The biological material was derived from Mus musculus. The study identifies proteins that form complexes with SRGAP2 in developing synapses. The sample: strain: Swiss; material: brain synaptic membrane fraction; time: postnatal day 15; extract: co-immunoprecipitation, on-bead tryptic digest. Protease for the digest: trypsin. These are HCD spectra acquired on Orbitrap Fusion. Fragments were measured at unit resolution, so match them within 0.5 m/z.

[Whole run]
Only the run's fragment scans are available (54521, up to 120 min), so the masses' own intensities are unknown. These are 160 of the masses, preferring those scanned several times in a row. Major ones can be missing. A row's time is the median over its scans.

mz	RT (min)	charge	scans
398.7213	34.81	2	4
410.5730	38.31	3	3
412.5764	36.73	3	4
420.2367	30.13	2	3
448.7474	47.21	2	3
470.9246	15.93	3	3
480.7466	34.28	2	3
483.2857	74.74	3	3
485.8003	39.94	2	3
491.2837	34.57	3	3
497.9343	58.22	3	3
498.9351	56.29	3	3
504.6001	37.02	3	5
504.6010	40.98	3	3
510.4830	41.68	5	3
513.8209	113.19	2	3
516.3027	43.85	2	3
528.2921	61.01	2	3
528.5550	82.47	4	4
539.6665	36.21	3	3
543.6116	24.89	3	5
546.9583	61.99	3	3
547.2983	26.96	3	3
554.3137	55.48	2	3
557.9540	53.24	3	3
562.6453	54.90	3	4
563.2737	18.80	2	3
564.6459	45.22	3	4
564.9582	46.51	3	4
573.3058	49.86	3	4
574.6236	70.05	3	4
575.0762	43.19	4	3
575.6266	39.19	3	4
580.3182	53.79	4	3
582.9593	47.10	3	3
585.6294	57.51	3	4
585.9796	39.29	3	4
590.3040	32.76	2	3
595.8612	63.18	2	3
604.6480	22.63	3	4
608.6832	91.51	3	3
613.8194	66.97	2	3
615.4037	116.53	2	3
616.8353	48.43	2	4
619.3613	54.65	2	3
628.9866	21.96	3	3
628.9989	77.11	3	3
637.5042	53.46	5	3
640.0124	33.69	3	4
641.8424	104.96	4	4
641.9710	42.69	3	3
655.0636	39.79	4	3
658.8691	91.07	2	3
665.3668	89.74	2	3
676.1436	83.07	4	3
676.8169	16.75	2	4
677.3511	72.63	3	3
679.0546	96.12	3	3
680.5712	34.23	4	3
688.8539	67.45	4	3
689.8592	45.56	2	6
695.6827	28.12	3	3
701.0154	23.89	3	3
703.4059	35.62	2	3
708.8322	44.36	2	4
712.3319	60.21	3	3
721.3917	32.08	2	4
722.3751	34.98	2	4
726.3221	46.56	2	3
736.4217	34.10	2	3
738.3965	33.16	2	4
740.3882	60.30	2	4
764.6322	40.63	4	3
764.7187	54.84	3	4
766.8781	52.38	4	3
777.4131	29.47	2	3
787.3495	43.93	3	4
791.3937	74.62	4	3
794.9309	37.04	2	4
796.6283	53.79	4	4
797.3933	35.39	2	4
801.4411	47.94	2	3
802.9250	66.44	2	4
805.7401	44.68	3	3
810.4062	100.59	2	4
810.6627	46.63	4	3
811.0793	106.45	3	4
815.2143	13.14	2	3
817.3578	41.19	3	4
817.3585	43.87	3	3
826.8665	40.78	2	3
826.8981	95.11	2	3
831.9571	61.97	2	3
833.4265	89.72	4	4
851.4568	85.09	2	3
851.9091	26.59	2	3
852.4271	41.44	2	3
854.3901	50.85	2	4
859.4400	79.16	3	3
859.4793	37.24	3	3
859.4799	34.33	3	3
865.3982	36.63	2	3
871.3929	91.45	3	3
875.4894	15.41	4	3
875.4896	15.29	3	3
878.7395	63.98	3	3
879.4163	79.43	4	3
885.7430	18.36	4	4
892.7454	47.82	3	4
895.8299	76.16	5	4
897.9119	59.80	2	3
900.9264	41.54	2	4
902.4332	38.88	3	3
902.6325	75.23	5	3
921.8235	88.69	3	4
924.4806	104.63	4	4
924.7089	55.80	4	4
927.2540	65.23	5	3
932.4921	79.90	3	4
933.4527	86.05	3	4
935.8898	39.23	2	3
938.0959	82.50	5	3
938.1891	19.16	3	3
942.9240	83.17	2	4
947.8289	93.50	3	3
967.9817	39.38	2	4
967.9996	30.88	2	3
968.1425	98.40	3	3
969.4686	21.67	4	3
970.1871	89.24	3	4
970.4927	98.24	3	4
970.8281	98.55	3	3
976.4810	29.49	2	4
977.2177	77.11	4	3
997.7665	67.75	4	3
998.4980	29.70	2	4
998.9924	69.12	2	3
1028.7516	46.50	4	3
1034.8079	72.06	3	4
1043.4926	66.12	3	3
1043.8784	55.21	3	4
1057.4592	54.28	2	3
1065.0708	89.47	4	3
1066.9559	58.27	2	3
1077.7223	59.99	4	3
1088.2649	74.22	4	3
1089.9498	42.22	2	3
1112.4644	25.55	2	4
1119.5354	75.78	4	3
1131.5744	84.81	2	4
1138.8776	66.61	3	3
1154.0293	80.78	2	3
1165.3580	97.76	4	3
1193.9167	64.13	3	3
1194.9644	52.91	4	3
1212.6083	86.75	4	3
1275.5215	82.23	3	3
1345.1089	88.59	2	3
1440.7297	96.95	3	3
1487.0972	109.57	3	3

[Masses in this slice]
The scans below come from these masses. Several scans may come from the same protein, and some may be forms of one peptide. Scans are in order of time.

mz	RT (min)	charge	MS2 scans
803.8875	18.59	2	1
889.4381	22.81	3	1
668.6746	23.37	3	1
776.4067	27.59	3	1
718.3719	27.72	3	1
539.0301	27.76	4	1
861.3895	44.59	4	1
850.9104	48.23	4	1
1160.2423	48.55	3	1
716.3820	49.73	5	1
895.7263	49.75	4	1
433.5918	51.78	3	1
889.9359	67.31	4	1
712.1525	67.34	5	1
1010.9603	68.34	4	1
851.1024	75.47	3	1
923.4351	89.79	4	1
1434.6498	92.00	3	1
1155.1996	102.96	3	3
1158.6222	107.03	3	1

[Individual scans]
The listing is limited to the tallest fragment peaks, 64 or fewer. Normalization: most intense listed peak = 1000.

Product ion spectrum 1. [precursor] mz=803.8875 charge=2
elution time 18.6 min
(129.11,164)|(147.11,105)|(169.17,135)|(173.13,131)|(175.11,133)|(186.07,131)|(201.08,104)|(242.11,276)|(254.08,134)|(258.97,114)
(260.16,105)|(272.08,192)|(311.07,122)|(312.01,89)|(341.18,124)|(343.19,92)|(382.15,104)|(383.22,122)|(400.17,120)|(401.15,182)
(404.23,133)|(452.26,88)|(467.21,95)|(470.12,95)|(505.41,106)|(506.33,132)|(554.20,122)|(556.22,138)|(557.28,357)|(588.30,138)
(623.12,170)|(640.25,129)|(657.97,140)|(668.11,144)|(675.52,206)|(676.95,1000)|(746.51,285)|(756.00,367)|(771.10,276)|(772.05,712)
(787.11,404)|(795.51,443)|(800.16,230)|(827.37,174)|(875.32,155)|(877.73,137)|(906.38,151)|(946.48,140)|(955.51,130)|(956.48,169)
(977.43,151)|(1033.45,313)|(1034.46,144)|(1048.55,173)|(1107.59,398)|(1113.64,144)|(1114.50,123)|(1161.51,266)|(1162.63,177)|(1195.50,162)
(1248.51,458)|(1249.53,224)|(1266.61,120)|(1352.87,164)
Likeliest peptide: TASVSGASAEASGEQVR
Reliability: secure, 99%
Explained peaks: b2 at 173.13; y1 at 175.11; b3-H2O at 242.11; b4-H2O at 341.18; b7-H2O at 556.22; y5 at 588.30; y8 at 875.32; y9 at 946.48; y10 at 1033.45; y10 13C at 1034.46; y12 at 1161.51; y12 13C at 1162.63; y13 at 1248.51; y13 13C at 1249.53

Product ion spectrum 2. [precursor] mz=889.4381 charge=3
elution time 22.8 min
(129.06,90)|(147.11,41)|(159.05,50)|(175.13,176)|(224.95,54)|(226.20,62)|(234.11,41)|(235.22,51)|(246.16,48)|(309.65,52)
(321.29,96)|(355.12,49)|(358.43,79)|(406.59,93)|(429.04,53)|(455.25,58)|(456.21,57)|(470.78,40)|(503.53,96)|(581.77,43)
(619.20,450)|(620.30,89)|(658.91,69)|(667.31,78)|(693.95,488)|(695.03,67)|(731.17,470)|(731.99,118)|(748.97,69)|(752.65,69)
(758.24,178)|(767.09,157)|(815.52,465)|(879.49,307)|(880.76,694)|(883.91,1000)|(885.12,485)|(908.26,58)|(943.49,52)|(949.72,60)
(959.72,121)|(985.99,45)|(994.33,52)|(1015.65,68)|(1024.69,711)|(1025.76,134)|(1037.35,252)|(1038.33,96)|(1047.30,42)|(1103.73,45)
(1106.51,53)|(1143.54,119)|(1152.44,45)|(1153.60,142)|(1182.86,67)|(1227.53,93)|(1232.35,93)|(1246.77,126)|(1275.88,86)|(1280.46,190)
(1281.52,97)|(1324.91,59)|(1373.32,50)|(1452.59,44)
Likeliest peptide: VSSATFRPVIRGDKDESSDGGMAQR
Reliability: probable, 90%
Explained peaks: a2 at 159.05; y1 at 175.13; a3 at 246.16; y6 at 619.20; y6 13C at 620.30; b13^2 at 693.95; b7-H2O at 731.17; b7-H2O 13C at 731.99; b14^2 at 758.24; b15^2 at 815.52; y9 at 908.26; y18^2 at 959.72; b19-H2O^2 at 1015.65; b19^2 at 1024.69; y10 at 1037.35; y10 13C at 1038.33; y11 at 1152.44; b24^2 at 1246.77; y12 at 1280.46; y12 13C at 1281.52; y14 at 1452.59

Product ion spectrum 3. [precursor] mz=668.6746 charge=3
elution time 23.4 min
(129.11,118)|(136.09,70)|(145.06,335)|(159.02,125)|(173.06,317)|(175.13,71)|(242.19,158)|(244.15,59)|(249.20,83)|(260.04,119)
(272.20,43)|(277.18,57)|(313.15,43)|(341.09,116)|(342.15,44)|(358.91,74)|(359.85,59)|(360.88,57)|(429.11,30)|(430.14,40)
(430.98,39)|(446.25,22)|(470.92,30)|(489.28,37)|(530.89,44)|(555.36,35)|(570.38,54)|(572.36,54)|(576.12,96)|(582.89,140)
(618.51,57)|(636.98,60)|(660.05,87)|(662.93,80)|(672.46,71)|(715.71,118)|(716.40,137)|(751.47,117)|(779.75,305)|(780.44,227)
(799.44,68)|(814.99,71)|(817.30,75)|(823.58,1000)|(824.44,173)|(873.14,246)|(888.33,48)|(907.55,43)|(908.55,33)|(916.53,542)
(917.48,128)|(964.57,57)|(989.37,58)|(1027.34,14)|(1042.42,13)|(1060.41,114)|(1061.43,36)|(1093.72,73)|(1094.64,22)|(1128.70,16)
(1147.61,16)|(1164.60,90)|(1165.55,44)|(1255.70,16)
Likeliest peptide: TASVSGASAEASGEQVRLQR
Reliability: secure, 99%
Explained peaks: a2 at 145.06; b2 at 173.06; y1 at 175.13; b3-H2O at 242.19; b3 at 260.04; b4-H2O at 341.09; b5 at 446.25; y4-NH3 at 555.36; y11^2 at 636.98; parent-H2O^3 at 662.93; y12^2 at 672.46; y13^2 at 715.71; y14^2 at 751.47; y15^2 at 779.75; y6 at 799.44; y16^2 at 823.58; y17^2 at 873.14; y18^2 at 916.53

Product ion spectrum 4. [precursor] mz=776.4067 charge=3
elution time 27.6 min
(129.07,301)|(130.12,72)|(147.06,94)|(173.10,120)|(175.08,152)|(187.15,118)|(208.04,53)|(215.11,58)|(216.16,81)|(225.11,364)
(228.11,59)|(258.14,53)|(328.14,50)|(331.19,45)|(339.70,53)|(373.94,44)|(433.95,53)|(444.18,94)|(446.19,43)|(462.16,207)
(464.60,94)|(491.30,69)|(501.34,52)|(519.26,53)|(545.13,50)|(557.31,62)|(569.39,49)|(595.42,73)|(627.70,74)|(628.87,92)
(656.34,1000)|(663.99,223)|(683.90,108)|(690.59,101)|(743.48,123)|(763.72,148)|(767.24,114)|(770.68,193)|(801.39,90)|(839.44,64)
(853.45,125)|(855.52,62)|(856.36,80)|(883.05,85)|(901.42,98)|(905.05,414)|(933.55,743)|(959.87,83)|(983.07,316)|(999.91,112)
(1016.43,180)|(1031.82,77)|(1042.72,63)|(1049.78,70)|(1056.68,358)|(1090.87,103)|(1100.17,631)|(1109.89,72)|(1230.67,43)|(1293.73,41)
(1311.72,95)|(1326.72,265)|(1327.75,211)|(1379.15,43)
Likeliest peptide: KSFVGPGEVDGPGRVVQTSPSAR
Reliability: secure, 99%
Explained peaks: y1 at 175.08; b2 at 216.16; y2-H2O at 228.11; b4-H2O at 444.18; b4 at 462.16; a5 at 491.30; b5-H2O at 501.34; b5 at 519.26; y13^2 at 656.34; y15^2 at 763.72; parent-H2O^3 at 770.68; b17^2 at 855.52; y17^2 at 856.36; b9 at 901.42; y18^2 at 905.05; y19^2 at 933.55; y20^2 at 983.07; b10 at 1016.43; y21^2 at 1056.68; y22^2 at 1100.17; y13 at 1311.72

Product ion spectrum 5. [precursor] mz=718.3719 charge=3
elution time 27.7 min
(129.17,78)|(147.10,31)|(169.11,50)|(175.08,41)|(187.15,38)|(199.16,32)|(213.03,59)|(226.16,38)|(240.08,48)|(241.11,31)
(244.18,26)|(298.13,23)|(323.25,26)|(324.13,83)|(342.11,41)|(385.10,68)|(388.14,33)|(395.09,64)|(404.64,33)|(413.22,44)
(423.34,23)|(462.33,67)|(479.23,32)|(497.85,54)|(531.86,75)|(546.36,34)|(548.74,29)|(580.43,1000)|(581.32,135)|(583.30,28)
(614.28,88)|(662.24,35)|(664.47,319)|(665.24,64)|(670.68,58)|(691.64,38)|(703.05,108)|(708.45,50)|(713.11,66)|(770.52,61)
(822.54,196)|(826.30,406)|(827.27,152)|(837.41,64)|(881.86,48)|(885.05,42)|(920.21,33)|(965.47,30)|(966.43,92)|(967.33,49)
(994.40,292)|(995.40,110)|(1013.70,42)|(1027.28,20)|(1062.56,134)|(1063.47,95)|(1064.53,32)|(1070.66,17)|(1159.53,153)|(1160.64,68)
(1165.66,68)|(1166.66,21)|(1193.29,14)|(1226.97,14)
Likeliest peptide: SGRSPEPDPAPPKETLTFAR
Reliability: secure, 99%
Explained peaks: y1 at 175.08; b4 at 388.14; b9^2 at 462.33; b10^2 at 497.85; y9^2 at 531.86; b11^2 at 546.36; y10^2 at 580.43; b6 at 614.28; y12^2 at 664.47; y6 at 708.45; y14^2 at 770.52; b8 at 826.30; b8 13C at 827.27; y7 at 837.41; y8 at 965.47; a10 at 966.43; b10 at 994.40; b10 13C at 995.40; y9 at 1062.56; y9 13C at 1063.47; y10 at 1159.53; y10 13C at 1160.64

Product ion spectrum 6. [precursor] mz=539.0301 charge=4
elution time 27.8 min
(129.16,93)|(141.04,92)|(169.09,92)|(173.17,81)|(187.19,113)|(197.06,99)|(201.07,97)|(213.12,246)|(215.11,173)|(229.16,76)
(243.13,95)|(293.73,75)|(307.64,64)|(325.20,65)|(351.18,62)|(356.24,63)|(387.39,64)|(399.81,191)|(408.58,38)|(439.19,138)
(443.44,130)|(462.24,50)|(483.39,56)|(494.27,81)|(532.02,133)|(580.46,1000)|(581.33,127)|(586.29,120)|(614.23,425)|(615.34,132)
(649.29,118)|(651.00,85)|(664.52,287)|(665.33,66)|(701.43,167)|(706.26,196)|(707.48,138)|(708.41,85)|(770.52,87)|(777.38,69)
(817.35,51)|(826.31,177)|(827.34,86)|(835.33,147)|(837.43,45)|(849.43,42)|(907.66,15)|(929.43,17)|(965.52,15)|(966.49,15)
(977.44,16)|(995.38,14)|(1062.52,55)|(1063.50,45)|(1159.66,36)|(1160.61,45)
Same neutral mass as scan 5, in a different charge state and at about the same time. The peaks in common include that scan's y7, y8, y9, y9^2, y10, y10^2, y12^2 and y14^2.
Likeliest peptide: SGRSPEPDPAPPKETLTFAR
Reliability: secure, 99%
Explained peaks: y3^2 at 197.06; y2-NH3 at 229.16; b5^2 at 243.13; b6^2 at 307.64; b7^2 at 356.24; y10^3 at 387.39; y12^3 at 443.44; b9^2 at 462.24; y8^2 at 483.39; y4 at 494.27; y9^2 at 532.02; y10^2 at 580.46; b6 at 614.23; b6 13C at 615.34; y12^2 at 664.52; y14^2 at 770.52; b8 at 826.31; b8 13C at 827.34; y15^2 at 835.33; y7 at 837.43; y8 at 965.52; y9 at 1062.52; y9 13C at 1063.50; y10 at 1159.66

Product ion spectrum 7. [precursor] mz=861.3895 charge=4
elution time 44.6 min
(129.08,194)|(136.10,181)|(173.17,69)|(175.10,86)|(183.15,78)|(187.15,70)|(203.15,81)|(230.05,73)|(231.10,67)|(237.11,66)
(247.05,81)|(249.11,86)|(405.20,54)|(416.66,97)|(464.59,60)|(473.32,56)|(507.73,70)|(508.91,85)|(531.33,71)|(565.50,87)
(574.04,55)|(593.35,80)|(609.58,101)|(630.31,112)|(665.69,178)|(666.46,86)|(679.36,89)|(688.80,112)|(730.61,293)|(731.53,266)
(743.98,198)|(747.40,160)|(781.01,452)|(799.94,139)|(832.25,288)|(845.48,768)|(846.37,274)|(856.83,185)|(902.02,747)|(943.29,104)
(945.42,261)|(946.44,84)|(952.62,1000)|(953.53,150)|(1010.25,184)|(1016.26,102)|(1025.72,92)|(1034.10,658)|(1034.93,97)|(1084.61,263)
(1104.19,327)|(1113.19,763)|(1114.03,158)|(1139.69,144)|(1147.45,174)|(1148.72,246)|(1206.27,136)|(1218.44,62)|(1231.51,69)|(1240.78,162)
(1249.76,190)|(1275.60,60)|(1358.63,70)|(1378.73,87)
Likeliest peptide: KQEEDDSLSDAGTYTIETEAQDQEVEEARR
Reliability: secure, 99%
Explained peaks: b2^2 at 129.08; Y immonium at 136.10; y1 at 175.10; b7^2 at 416.66; b8^2 at 473.32; y8^2 at 508.91; y4 at 531.33; b5 at 630.31; b13^2 at 688.80; y12^2 at 730.61; y13^2 at 781.01; b7 at 832.25; y14^2 at 845.48; parent-H2O^4 at 856.83; y15^2 at 902.02; b8 at 945.42; b8 13C at 946.44; y16^2 at 952.62; y8 at 1016.26; y17^2 at 1034.10; y18^2 at 1084.61; y19-H2O^2 at 1104.19; y19^2 at 1113.19; y20-H2O^2 at 1139.69; b10 at 1147.45; y20^2 at 1148.72; y21^2 at 1206.27; b11 at 1218.44; y22-H2O^2 at 1240.78; y22^2 at 1249.76; b12 at 1275.60; b13-H2O at 1358.63

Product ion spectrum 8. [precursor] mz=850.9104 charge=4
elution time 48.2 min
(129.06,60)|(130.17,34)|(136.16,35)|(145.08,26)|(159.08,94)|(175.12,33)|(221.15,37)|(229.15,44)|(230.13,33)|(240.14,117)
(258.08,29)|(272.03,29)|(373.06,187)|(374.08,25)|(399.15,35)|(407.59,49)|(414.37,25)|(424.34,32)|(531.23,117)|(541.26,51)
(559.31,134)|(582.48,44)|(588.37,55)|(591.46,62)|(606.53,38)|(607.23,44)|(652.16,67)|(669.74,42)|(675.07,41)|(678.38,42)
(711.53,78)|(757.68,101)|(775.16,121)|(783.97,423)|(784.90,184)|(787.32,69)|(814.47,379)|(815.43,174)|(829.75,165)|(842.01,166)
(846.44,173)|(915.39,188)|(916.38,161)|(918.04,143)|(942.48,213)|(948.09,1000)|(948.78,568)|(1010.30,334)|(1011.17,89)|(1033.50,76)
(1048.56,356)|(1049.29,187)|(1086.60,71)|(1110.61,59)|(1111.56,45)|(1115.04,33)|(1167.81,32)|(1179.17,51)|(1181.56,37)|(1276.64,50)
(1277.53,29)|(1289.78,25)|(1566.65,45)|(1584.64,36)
Likeliest peptide: GSLDWPEEERGSGLAHLPSSNHETPEATLAGR
Reliability: secure, 99%
Explained peaks: b2 at 145.08; W immonium at 159.08; y1 at 175.12; b3-H2O at 240.14; b3 at 258.08; b4 at 373.06; b4 13C at 374.08; y4-NH3 at 399.15; y8^2 at 407.59; a5 at 531.23; b5-H2O at 541.26; b5 at 559.31; y6 at 588.37; b14^2 at 757.68; y15^2 at 783.97; y8 at 814.47; y8 13C at 815.43; y24^3 or b23^3 at 829.75; parent-H2O^4 at 846.44; y9 at 915.39; b17^2 at 918.04; y27-H2O^3 or y27-NH3^3 at 942.48; y27^3 at 948.09; b19^2 or y28^3 at 1010.30; y29^3 at 1048.56; b21^2 at 1110.61; b22^2 at 1179.17; y11 at 1181.56; b15 at 1584.64

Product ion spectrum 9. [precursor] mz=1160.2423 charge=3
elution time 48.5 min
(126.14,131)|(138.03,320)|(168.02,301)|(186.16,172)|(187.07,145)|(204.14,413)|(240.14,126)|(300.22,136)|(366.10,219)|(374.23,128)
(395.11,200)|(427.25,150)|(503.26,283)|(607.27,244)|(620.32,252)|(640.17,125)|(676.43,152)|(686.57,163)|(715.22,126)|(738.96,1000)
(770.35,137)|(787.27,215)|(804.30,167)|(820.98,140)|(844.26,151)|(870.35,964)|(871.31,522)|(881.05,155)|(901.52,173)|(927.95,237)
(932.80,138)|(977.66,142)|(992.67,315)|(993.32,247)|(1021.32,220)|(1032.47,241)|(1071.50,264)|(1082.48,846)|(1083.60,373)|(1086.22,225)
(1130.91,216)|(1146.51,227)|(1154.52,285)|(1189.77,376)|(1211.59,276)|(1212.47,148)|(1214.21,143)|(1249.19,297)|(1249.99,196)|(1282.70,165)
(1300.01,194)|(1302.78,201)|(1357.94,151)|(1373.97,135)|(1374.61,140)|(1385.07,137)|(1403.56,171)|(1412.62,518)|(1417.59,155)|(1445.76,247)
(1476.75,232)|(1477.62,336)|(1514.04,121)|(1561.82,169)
Likeliest peptide: N[+0.9840]GPSPTTPQTPGPQKESPLSPPTVPDPGGATPGSAR
Reliability: uncertain, 55%
Competing matches: NGPSPTTPQ[+0.9840]TPGPQKESPLSPPTVPDPGGATPGSAR, outside chance, 20%; NGPSPTTPQTPGPQ[+0.9840]KESPLSPPTVPDPGGATPGSAR, outside chance, 5%; NGPSPTTPQTPGPQKESPLSPPTVPDPGGATPGSAR via the M+1 peak, outside chance, 5%
Explained peaks for the leading candidate: y16^2 at 738.96; y10 at 870.35; y10 13C at 871.31; y12 at 1082.48; y12 13C at 1083.60; parent-H2O^3 at 1154.52; y26^2 at 1249.19; y14 at 1282.70; y27^2 at 1300.01; y29^2 at 1412.62; y16 at 1476.75; y32^2 at 1561.82

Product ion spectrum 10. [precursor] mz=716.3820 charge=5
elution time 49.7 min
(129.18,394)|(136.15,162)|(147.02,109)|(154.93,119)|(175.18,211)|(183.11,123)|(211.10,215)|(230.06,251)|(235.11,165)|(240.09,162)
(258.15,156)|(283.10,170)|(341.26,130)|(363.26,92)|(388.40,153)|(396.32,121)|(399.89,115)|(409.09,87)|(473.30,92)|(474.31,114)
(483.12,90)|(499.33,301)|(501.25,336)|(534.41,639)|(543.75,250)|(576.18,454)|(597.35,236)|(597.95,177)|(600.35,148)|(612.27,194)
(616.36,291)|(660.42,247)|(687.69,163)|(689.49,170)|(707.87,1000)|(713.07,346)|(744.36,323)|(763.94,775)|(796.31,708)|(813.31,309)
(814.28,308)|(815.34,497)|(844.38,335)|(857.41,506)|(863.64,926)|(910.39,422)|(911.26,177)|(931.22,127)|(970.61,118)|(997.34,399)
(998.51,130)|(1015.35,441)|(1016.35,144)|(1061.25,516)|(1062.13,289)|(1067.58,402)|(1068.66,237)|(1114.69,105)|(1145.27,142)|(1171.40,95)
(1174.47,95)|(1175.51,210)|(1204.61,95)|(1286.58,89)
Likeliest peptide: QESFTKEPTSGPPAPGKLPHISSHPLLQDLAAAR
Reliability: secure, 99%
Explained peaks: y1 at 175.18; a2 at 230.06; b2-H2O at 240.09; b2 at 258.15; b8^2 at 474.31; y5 at 501.25; y10^2 at 534.41; b5-NH3 at 576.18; y6 at 616.36; y20^3 at 707.87; parent-H2O^5 at 713.07; y7 at 744.36; y22^3 at 763.94; y23^3 at 796.31; y25^3 at 844.38; y8 at 857.41; y16^2 at 863.64; y27^3 at 910.39; y9 at 970.61; y20^2 at 1061.25; y10 at 1067.58; y10 13C at 1068.66; y22^2 at 1145.27; b11-H2O at 1174.47; b11-NH3 at 1175.51; y11 at 1204.61

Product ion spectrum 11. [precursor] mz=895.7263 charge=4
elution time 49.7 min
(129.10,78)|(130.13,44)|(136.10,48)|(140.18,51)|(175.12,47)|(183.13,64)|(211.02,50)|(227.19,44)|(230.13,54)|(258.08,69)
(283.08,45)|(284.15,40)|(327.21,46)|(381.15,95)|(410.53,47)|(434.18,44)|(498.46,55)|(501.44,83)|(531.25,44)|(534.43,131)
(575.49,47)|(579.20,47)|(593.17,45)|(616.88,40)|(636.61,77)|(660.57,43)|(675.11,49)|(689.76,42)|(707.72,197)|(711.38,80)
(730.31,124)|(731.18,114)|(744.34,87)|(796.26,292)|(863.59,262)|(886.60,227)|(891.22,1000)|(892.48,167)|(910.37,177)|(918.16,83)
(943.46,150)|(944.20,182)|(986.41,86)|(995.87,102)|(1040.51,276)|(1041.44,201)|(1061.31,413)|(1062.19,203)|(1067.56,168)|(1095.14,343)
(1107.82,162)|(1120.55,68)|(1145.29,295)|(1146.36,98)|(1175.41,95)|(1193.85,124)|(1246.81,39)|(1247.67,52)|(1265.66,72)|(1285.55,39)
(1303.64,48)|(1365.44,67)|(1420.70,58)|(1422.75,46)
Likeliest peptide: QESFTKEPTSGPPAPGKLPHISSHPLLQDLAAAR via the M+2 peak
Reliability: probable, 90%
Explained peaks: y1 at 175.12; a2 at 230.13; b2 at 258.08; b3-H2O at 327.21; y5 at 501.44; y10^2 at 534.43; b5 at 593.17; y20^3 at 707.72; y7 at 744.34; y23^3 at 796.26; y16^2 at 863.59; y27^3 at 910.37; b18-H2O^2 at 918.16; y29^3 at 995.87; y20^2 at 1061.31; y10 at 1067.56; y32^3 at 1107.82; y22^2 at 1145.29; b11-NH3 at 1175.41; y23^2 at 1193.85; y25^2 at 1265.66

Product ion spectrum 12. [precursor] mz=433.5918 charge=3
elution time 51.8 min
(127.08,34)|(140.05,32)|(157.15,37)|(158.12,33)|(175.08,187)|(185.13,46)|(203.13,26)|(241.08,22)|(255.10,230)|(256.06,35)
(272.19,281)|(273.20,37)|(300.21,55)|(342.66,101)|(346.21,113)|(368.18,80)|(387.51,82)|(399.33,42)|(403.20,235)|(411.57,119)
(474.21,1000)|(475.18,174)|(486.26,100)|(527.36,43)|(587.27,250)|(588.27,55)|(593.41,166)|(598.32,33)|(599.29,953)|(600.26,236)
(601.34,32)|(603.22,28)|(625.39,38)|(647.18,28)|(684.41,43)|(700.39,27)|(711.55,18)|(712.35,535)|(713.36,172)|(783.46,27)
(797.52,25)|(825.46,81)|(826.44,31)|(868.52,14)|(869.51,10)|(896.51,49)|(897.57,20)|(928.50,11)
Likeliest peptide: LTRLDILAMPR
Reliability: secure, 99%
Explained peaks: y1-H2O at 157.15; y1 at 175.08; y2-NH3 at 255.10; y2 at 272.19; b5^2 at 300.21; y7-H2O^2 at 399.33; y3 at 403.20; y4 at 474.21; y4 13C at 475.18; y5 at 587.27; y5 13C at 588.27; y10^2 at 593.41; b5 at 599.29; b5 13C at 600.26; y6 at 700.39; b6 at 712.35; b6 13C at 713.36; b7 at 825.46; b7 13C at 826.44; b8 at 896.51; b8 13C at 897.57; y8 at 928.50

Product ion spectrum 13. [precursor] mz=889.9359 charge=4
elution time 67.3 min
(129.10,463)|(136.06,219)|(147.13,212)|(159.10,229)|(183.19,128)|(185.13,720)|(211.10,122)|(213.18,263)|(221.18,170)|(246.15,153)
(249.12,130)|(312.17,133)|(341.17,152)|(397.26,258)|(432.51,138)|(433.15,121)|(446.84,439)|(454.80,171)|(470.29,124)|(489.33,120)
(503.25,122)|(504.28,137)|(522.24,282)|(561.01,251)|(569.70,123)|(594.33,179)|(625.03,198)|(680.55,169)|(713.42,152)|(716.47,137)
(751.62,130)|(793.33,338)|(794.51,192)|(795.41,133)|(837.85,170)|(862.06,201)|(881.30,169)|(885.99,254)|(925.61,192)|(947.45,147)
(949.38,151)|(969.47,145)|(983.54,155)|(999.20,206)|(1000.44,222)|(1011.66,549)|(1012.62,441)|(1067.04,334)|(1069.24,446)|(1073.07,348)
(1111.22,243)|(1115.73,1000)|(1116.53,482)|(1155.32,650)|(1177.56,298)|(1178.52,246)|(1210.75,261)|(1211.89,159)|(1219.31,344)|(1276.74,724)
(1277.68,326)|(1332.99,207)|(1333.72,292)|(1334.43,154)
Likeliest peptide: LVKEGEHVIDQGDDGDNFYVIDRGTFDIYVK
Reliability: secure, 99%
Explained peaks: y1-H2O at 129.10; Y immonium at 136.06; y1 at 147.13; a2 at 185.13; b2 at 213.18; y2 at 246.15; b3 at 341.17; b7^2 at 397.26; b8^2 at 446.84; b4 at 470.29; b9^2 at 503.25; y4-H2O at 504.28; y4 at 522.24; b10^2 at 561.01; b11^2 at 625.03; y12^2 or y18^3 at 713.42; y19^3 at 751.62; b7 at 793.33; b7 13C at 794.51; y15^2 at 925.61; y17^2 at 1011.66; y18^2 at 1069.24; y28^3 at 1073.07; y29^3 or b20^2 at 1115.73; y20^2 at 1155.32; y21^2 at 1219.31; y22^2 at 1276.74; y23^2 at 1332.99

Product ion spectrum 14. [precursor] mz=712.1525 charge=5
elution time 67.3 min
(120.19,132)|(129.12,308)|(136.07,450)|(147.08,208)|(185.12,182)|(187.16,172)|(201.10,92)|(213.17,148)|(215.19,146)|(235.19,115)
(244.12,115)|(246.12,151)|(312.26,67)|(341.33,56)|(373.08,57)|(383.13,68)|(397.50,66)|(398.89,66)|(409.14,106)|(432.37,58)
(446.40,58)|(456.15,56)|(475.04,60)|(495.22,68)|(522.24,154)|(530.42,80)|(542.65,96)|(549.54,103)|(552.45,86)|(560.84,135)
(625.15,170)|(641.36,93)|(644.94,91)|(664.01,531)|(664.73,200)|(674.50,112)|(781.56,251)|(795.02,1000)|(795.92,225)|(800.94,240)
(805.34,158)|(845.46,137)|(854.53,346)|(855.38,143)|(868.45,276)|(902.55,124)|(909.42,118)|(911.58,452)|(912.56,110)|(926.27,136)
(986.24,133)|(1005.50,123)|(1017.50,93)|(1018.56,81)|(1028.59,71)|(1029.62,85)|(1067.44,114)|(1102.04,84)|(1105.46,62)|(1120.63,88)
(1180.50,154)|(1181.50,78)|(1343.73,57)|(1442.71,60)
The same neutral mass as scan 13, in a different charge state and at about the same time. Shared peaks include scan 13's b2, b3, b7^2, b10^2, b11^2, y1, y2 and y4.
Likeliest peptide: LVKEGEHVIDQGDDGDNFYVIDRGTFDIYVK
Reliability: secure, 99%
Explained peaks: F immonium at 120.19; y1-H2O at 129.12; Y immonium at 136.07; y1 at 147.08; a2 at 185.12; b2 at 213.17; y2 at 246.12; b3 at 341.33; b7^2 at 397.50; y3 at 409.14; y4 at 522.24; b10^2 at 560.84; b11^2 at 625.15; y11^2 at 664.01; y13^2 at 795.02; b16-H2O^2 or y22-H2O^3 at 845.46; b16^2 at 854.53; y7-NH3 or y14^2 at 868.45; b17-H2O^2 at 902.55; b17^2 at 911.58; b9 at 1005.50; b10 at 1120.63

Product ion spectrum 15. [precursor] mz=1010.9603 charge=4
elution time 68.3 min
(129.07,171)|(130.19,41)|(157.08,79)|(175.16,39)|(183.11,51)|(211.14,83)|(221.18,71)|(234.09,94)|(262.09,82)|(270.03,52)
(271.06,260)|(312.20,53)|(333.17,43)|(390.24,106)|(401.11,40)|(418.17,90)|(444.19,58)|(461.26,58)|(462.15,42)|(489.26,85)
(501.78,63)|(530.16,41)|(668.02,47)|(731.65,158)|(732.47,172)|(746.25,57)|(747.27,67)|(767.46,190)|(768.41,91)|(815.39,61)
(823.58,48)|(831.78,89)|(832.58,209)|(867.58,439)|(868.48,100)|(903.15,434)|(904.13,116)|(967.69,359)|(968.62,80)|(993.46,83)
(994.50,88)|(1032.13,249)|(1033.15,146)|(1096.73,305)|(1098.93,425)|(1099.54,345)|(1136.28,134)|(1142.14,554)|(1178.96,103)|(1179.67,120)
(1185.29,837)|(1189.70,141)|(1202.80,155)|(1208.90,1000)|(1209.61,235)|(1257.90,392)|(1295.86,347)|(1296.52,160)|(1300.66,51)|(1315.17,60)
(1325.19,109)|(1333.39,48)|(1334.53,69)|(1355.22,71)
Likeliest peptide: GVNFAEEPMRSDSENGEEEEAAEAGAFNAPVINRFTR
Reliability: secure, 99%
Explained peaks: a2 at 129.07; y1 at 175.16; b3 at 271.06; a4 at 390.24; b4-NH3 at 401.11; b4 at 418.17; a5 at 461.26; b5 at 489.26; y8^2 at 501.78; y20^3 at 731.65; b7 at 747.27; y14^2 at 767.46; y23^3 or y15^2 at 831.78; b15^2 at 832.58; y16^2 at 867.58; y17^2 at 903.15; y18^2 at 967.69; y19^2 at 1032.13; y20^2 at 1096.73; y30^3 at 1098.93; y31^3 at 1142.14; y32^3 at 1185.29; y22^2 at 1189.70; y33^3 at 1208.90; y34^3 at 1257.90; y35^3 at 1295.86; b12 at 1333.39

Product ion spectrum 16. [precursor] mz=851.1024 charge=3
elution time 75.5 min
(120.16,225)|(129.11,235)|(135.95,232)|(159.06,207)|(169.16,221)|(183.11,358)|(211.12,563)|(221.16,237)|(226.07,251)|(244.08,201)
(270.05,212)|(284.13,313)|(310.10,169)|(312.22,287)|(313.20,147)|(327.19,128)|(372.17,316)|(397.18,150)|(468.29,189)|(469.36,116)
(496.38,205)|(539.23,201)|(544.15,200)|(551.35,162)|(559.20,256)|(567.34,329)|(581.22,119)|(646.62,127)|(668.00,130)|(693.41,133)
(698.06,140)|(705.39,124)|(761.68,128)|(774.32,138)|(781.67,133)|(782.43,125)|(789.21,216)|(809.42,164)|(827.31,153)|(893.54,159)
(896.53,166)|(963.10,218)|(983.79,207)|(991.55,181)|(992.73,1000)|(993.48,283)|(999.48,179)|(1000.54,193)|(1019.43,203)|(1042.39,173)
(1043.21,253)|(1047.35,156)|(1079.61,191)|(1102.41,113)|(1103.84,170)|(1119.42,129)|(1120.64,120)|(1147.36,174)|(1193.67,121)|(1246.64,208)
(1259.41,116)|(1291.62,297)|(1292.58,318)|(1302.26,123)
Likeliest peptide: APGELVPTSFFIGDQNGEATFPKK via the M+1 peak
Reliability: probable, 90%
Explained peaks: F immonium at 120.16; y1-H2O at 129.11; b2 at 169.16; b3 at 226.07; b6^2 at 284.13; a4 at 327.19; y3 at 372.17; b5 at 468.29; y9^2 at 496.38; b6 at 567.34; y12^2 at 646.62; y23^3 at 827.31; y16^2 at 893.54; y9 at 991.55; y18^2 at 992.73; b10 at 999.48; b23-H2O^2 at 1193.67; y12 at 1291.62

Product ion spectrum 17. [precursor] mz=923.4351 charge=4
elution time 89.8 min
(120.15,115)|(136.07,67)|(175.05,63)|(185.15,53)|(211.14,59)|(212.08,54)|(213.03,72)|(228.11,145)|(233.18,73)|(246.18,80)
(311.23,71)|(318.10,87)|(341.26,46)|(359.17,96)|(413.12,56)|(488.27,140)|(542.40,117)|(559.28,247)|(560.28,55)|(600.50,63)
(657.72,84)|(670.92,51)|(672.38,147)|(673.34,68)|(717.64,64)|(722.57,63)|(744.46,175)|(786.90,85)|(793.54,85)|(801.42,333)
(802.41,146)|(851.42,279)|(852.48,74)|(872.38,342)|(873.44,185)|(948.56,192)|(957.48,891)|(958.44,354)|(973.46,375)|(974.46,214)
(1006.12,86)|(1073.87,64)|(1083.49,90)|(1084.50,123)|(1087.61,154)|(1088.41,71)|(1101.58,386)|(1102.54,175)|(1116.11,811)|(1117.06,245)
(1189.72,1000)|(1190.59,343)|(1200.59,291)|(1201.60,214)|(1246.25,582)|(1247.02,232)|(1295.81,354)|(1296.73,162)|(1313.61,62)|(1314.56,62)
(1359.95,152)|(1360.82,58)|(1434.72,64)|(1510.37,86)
Likeliest peptide: ARSQGPRDTDDDEEEPDPYGFIVQTAEIAEIAR
Reliability: secure, 99%
Explained peaks: F immonium at 120.15; Y immonium at 136.07; y1 at 175.05; b2-NH3 at 211.14; b2 at 228.11; y2 at 246.18; y3-H2O at 341.26; y3 at 359.17; y4 at 488.27; y5 at 559.28; y5 13C at 560.28; b12^2 at 657.72; b18^3 at 670.92; y6 at 672.38; y6 13C at 673.34; b20^3 at 744.46; b14^2 at 786.90; b21^3 at 793.54; y7 at 801.42; y7 13C at 802.41; b15^2 or b8-NH3 at 851.42; y8 at 872.38; y8 13C at 873.44; b17-H2O^2 at 948.56; b17^2 at 957.48; y9 at 973.46; y9 13C at 974.46; b18^2 at 1006.12; y10-H2O or y29^3 at 1083.49; b10 at 1084.50; b19^2 at 1087.61; y10 at 1101.58; y10 13C at 1102.54; b20^2 at 1116.11; b21^2 at 1189.72; y11 at 1200.59; y11 13C at 1201.60; b22^2 at 1246.25; b23^2 at 1295.81; y12 at 1313.61; b12 at 1314.56; b24^2 at 1359.95; b27^2 at 1510.37

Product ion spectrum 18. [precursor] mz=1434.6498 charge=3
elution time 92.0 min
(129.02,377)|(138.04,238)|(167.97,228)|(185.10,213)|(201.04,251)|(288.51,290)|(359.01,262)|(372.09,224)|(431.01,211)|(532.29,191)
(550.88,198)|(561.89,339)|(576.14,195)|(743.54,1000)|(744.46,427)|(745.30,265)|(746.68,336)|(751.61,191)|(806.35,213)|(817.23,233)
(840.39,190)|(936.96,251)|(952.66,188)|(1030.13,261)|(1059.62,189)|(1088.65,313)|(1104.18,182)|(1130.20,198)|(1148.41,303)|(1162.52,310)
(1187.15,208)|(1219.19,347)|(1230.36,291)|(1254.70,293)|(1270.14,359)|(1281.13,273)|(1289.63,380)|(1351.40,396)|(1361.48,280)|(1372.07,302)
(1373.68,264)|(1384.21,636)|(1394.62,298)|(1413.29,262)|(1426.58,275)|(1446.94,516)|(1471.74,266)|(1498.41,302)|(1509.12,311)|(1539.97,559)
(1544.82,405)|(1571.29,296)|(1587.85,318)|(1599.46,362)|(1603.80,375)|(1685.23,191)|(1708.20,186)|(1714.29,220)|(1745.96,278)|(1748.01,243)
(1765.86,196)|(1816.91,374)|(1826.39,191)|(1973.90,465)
Likeliest peptide: unidentified

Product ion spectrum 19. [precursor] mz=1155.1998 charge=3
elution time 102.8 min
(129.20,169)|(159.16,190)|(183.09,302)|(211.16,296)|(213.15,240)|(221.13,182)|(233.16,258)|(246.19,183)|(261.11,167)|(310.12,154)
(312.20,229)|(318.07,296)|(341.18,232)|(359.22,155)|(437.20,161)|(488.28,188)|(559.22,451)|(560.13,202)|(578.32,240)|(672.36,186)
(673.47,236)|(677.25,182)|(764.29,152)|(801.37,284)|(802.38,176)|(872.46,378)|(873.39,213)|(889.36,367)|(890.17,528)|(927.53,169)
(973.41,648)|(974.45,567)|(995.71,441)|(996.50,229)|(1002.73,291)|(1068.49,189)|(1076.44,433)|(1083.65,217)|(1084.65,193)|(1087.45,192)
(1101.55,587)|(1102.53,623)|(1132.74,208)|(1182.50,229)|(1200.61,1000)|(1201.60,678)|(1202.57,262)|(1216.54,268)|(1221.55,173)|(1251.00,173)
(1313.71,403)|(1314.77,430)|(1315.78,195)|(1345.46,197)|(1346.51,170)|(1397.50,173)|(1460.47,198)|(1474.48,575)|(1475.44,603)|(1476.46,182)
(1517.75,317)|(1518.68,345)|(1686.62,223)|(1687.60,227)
Compared with scan 17, the neutral mass is about 227.13 Da lighter. The peaks in common include that scan's y5, y6, y7, y8, y9, y10, y11 and y12. Moved by the same mass, divided by the ion's charge: scan 17's b12 to 1087.45 (b10 here), b14^2 to 673.47 (b12^2 here), b20^2 to 1002.73 (b18^2 here), b22^2 to 1132.74 (b20^2 here).
Likeliest peptide: SQGPRDTDDDEEEPDPYGFIVQTAEIAEIAR
Reliability: secure, 99%
Explained peaks: y2 at 246.19; y3-H2O at 341.18; y3 at 359.22; y8^2 at 437.20; y4 at 488.28; y5 at 559.22; y5 13C at 560.13; y6 at 672.36; b12^2 at 673.47; y7 at 801.37; y7 13C at 802.38; y8 at 872.46; y8 13C at 873.39; y16^2 at 889.36; y9 at 973.41; y18^2 at 995.71; b18^2 at 1002.73; y29^3 or y10-H2O at 1083.65; b10 at 1087.45; y10 at 1101.55; b20^2 at 1132.74; y11 at 1200.61; y11 13C at 1201.60; b11 at 1216.54; y12 at 1313.71; b12 at 1345.46; b12 13C at 1346.51; b13 at 1474.48; b13 13C at 1475.44; y14 at 1517.75; y14 13C at 1518.68; b15 at 1686.62; b15 13C at 1687.60

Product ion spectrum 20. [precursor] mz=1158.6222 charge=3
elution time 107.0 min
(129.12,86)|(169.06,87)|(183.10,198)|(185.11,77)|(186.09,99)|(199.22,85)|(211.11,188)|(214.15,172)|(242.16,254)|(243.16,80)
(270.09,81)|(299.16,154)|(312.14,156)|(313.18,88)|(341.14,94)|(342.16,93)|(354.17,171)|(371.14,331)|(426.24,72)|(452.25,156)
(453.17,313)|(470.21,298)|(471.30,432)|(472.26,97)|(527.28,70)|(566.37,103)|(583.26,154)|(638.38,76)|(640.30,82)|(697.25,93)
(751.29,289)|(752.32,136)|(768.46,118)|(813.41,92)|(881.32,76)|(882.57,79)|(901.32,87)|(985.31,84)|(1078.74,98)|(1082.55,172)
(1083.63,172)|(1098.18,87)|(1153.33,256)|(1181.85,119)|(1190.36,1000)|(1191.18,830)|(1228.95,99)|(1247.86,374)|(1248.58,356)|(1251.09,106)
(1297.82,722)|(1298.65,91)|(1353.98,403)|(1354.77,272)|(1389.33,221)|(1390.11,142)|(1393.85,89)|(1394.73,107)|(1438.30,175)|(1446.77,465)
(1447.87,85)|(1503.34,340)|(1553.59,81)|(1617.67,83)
Likeliest peptide: QLEVINAIVDPSLNLDLLMGNRAPSGSGQPGLGK
Reliability: probable, 90%
Explained peaks: y1-H2O at 129.12; y2-H2O or b3^2 at 186.09; a2 at 214.15; b2 at 242.16; y3-H2O at 299.16; b3-NH3 at 354.17; b3 at 371.14; b4-H2O at 452.25; y5-H2O or b4-NH3 at 453.17; b4 at 470.21; y5 at 471.30; y5 13C at 472.26; b5-NH3 at 566.37; b5 at 583.26; y7-H2O at 638.38; b6 at 697.25; b7-NH3 at 751.29; b7-NH3 13C at 752.32; b7 at 768.46; b8 at 881.32; y22^2 at 1098.18; y24^2 at 1190.36; y25^2 at 1247.86; y27^2 at 1353.98; y28^2 at 1389.33; b28^2 at 1438.30

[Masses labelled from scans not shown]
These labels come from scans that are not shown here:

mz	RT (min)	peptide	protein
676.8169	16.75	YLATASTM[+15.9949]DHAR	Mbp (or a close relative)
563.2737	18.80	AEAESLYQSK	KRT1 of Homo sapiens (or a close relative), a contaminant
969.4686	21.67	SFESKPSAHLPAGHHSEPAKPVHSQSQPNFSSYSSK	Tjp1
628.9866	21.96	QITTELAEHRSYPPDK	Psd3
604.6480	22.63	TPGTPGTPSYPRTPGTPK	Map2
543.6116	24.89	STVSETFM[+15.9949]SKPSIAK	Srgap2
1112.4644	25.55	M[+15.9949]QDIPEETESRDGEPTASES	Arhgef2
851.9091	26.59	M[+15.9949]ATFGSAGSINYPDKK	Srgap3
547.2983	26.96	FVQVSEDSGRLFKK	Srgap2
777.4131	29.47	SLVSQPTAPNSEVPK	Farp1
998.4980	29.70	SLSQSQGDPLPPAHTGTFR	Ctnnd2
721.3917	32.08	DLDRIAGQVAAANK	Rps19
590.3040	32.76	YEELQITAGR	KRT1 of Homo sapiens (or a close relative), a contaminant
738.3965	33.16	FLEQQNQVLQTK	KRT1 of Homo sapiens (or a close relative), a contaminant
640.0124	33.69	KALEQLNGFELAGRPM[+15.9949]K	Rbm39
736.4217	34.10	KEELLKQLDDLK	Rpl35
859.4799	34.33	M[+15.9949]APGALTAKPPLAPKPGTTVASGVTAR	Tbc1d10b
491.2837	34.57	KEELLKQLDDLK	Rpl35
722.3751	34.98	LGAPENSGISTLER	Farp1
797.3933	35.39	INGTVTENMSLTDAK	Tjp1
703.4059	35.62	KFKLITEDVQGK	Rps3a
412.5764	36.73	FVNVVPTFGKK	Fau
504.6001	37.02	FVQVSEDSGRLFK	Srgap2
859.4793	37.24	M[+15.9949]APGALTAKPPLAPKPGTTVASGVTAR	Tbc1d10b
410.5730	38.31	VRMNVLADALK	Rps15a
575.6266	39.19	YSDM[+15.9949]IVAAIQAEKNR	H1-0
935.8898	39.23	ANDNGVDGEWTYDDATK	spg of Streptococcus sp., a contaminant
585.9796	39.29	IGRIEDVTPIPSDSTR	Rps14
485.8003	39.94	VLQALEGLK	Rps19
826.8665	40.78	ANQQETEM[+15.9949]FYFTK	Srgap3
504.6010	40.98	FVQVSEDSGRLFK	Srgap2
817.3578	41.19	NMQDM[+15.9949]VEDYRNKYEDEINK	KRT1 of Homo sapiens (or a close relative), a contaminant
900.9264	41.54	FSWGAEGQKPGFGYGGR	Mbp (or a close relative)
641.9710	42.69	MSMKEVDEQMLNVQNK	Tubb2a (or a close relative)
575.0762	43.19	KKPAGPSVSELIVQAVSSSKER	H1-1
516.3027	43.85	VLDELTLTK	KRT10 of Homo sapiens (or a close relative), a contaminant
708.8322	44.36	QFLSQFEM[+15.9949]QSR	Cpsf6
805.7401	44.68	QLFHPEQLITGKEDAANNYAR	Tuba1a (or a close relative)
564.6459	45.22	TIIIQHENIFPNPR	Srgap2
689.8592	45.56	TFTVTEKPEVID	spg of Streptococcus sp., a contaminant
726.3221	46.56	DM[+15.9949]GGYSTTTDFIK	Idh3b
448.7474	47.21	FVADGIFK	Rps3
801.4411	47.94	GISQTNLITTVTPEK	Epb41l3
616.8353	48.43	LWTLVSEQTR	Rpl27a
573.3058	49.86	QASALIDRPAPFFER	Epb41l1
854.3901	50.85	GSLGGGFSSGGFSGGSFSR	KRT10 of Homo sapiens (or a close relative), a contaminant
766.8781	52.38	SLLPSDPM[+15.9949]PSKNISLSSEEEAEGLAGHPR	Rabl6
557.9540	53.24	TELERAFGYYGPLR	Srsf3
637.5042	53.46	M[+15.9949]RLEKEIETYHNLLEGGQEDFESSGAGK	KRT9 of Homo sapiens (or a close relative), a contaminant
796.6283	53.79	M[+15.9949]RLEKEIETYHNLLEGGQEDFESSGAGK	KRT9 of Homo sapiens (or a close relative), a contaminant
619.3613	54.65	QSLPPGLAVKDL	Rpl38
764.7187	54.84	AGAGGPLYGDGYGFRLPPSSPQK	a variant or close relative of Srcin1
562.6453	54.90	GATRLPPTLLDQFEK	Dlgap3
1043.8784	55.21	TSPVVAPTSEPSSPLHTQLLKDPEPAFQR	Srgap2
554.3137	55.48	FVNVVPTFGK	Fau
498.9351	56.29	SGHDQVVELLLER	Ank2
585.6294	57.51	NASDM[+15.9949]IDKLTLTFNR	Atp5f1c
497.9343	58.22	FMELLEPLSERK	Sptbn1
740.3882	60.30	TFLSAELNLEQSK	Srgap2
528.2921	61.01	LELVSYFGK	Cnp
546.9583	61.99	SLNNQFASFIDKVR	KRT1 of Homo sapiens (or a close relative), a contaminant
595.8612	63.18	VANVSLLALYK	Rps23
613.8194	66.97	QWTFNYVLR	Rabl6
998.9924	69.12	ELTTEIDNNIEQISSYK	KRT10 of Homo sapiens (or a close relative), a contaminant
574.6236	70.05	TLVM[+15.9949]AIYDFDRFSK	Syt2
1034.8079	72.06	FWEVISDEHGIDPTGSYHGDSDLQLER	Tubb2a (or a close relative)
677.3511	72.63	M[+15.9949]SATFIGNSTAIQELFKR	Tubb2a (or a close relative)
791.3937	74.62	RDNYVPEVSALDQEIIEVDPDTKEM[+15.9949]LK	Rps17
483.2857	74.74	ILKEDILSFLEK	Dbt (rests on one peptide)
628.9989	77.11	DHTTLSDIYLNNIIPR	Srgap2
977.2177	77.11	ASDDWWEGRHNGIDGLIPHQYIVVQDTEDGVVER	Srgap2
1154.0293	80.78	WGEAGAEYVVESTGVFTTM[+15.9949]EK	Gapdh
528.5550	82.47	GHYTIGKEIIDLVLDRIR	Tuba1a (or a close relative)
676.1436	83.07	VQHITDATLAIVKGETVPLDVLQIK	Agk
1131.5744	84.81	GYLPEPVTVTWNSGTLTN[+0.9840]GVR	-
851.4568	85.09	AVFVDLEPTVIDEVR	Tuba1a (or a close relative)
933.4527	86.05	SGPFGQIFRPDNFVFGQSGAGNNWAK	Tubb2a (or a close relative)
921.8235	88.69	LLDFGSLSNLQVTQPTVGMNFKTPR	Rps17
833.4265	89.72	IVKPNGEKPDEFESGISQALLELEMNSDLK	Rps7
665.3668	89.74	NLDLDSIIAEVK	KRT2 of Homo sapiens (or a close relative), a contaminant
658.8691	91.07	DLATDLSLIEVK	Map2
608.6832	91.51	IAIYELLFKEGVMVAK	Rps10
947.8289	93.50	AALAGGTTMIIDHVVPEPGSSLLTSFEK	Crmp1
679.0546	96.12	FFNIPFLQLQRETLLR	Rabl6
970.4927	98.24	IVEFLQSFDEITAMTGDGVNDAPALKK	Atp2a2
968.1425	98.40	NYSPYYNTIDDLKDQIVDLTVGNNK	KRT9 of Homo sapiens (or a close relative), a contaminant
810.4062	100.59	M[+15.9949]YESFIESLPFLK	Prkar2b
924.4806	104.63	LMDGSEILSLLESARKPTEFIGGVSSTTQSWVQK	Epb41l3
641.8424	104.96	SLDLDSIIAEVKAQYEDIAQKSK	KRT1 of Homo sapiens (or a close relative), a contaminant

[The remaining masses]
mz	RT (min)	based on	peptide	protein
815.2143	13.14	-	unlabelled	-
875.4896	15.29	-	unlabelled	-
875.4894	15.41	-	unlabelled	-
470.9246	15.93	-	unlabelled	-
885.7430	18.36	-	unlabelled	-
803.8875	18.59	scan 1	TASVSGASAEASGEQVR	Cep170b
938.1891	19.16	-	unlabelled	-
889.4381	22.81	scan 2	VSSATFRPVIRGDKDESSDGGMAQR	Cep170b
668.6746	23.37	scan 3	TASVSGASAEASGEQVRLQR	Cep170b
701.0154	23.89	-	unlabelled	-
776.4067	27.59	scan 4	KSFVGPGEVDGPGRVVQTSPSAR	Cep170b
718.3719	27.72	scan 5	SGRSPEPDPAPPKETLTFAR	Cep170b
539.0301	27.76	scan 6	SGRSPEPDPAPPKETLTFAR	Cep170b
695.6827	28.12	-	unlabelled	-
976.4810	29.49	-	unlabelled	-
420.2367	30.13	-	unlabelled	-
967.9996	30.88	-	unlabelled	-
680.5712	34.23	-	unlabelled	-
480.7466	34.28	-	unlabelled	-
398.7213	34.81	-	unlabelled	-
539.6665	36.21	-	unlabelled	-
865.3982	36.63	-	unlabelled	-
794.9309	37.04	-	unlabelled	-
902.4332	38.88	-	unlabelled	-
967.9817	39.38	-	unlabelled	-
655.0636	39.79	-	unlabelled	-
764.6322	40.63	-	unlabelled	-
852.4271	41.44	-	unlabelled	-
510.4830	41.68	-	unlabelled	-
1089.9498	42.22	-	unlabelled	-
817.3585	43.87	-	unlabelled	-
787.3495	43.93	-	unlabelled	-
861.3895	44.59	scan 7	KQEEDDSLSDAGTYTIETEAQDQEVEEARR	Cep170b
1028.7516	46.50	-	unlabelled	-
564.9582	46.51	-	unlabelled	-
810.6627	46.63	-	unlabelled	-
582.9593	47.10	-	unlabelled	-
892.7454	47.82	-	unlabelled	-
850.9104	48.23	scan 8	GSLDWPEEERGSGLAHLPSSNHETPEATLAGR	Cep170b
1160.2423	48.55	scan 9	N[+0.9840]GPSPTTPQTPGPQKESPLSPPTVPDPGGATPGSAR (modification uncertain)	Cep170b
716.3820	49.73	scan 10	QESFTKEPTSGPPAPGKLPHISSHPLLQDLAAAR	Cep170b
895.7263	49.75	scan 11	QESFTKEPTSGPPAPGKLPHISSHPLLQDLAAAR via the M+2 peak	Cep170b
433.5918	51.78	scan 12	LTRLDILAMPR	Cep170b
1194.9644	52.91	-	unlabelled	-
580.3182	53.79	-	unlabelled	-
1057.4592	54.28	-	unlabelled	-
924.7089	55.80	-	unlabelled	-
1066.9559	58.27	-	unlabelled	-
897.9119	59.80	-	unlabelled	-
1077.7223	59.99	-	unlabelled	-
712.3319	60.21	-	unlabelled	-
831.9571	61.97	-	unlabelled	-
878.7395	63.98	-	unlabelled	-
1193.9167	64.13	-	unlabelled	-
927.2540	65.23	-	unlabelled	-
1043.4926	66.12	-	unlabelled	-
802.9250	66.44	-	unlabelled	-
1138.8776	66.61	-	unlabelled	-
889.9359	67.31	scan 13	LVKEGEHVIDQGDDGDNFYVIDRGTFDIYVK	Prkar2b
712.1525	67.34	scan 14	LVKEGEHVIDQGDDGDNFYVIDRGTFDIYVK	Prkar2b
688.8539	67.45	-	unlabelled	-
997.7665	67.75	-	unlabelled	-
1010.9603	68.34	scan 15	GVNFAEEPMRSDSENGEEEEAAEAGAFNAPVINRFTR	Prkar2b
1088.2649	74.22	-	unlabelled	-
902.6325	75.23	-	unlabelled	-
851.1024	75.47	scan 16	APGELVPTSFFIGDQNGEATFPKK via the M+1 peak	Cep170b
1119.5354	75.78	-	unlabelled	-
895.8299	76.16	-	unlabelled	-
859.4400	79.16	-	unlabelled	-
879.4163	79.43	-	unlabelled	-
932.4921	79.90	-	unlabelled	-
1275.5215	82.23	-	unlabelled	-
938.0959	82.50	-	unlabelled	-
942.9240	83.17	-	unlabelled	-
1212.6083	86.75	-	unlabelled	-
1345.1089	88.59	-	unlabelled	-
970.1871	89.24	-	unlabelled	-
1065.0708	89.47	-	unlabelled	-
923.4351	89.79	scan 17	ARSQGPRDTDDDEEEPDPYGFIVQTAEIAEIAR	Cep170b
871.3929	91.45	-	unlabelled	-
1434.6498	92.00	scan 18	unlabelled	-
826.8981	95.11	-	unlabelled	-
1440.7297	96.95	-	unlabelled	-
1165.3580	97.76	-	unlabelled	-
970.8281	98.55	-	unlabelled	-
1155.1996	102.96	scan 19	SQGPRDTDDDEEEPDPYGFIVQTAEIAEIAR	Cep170b
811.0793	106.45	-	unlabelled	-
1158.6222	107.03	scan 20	QLEVINAIVDPSLNLDLLMGNRAPSGSGQPGLGK	Cep170b
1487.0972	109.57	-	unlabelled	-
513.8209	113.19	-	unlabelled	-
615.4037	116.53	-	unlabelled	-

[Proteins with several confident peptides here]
- Scans 1, 2, 3, 4, 5, 6, 7, 8, 9, 10, 11, 12, 16, 17, 19 and 20: 14 peptides of Centrosomal protein of 170 kDa protein B (Cep170b, Q80U49). These scans cover residues 369-388, 555-584, 601-625, 778-823, 840-893, 962-997, 1031-1062, 1151-1161, 1281-1313 and 1490-1523 of its 1574 residues.
- Scans 13, 14 and 15: 2 peptides of cAMP-dependent protein kinase type II-beta regulatory subunit (Prkar2b, P31324). These scans cover residues 73-109 and 172-202 of its 416 residues.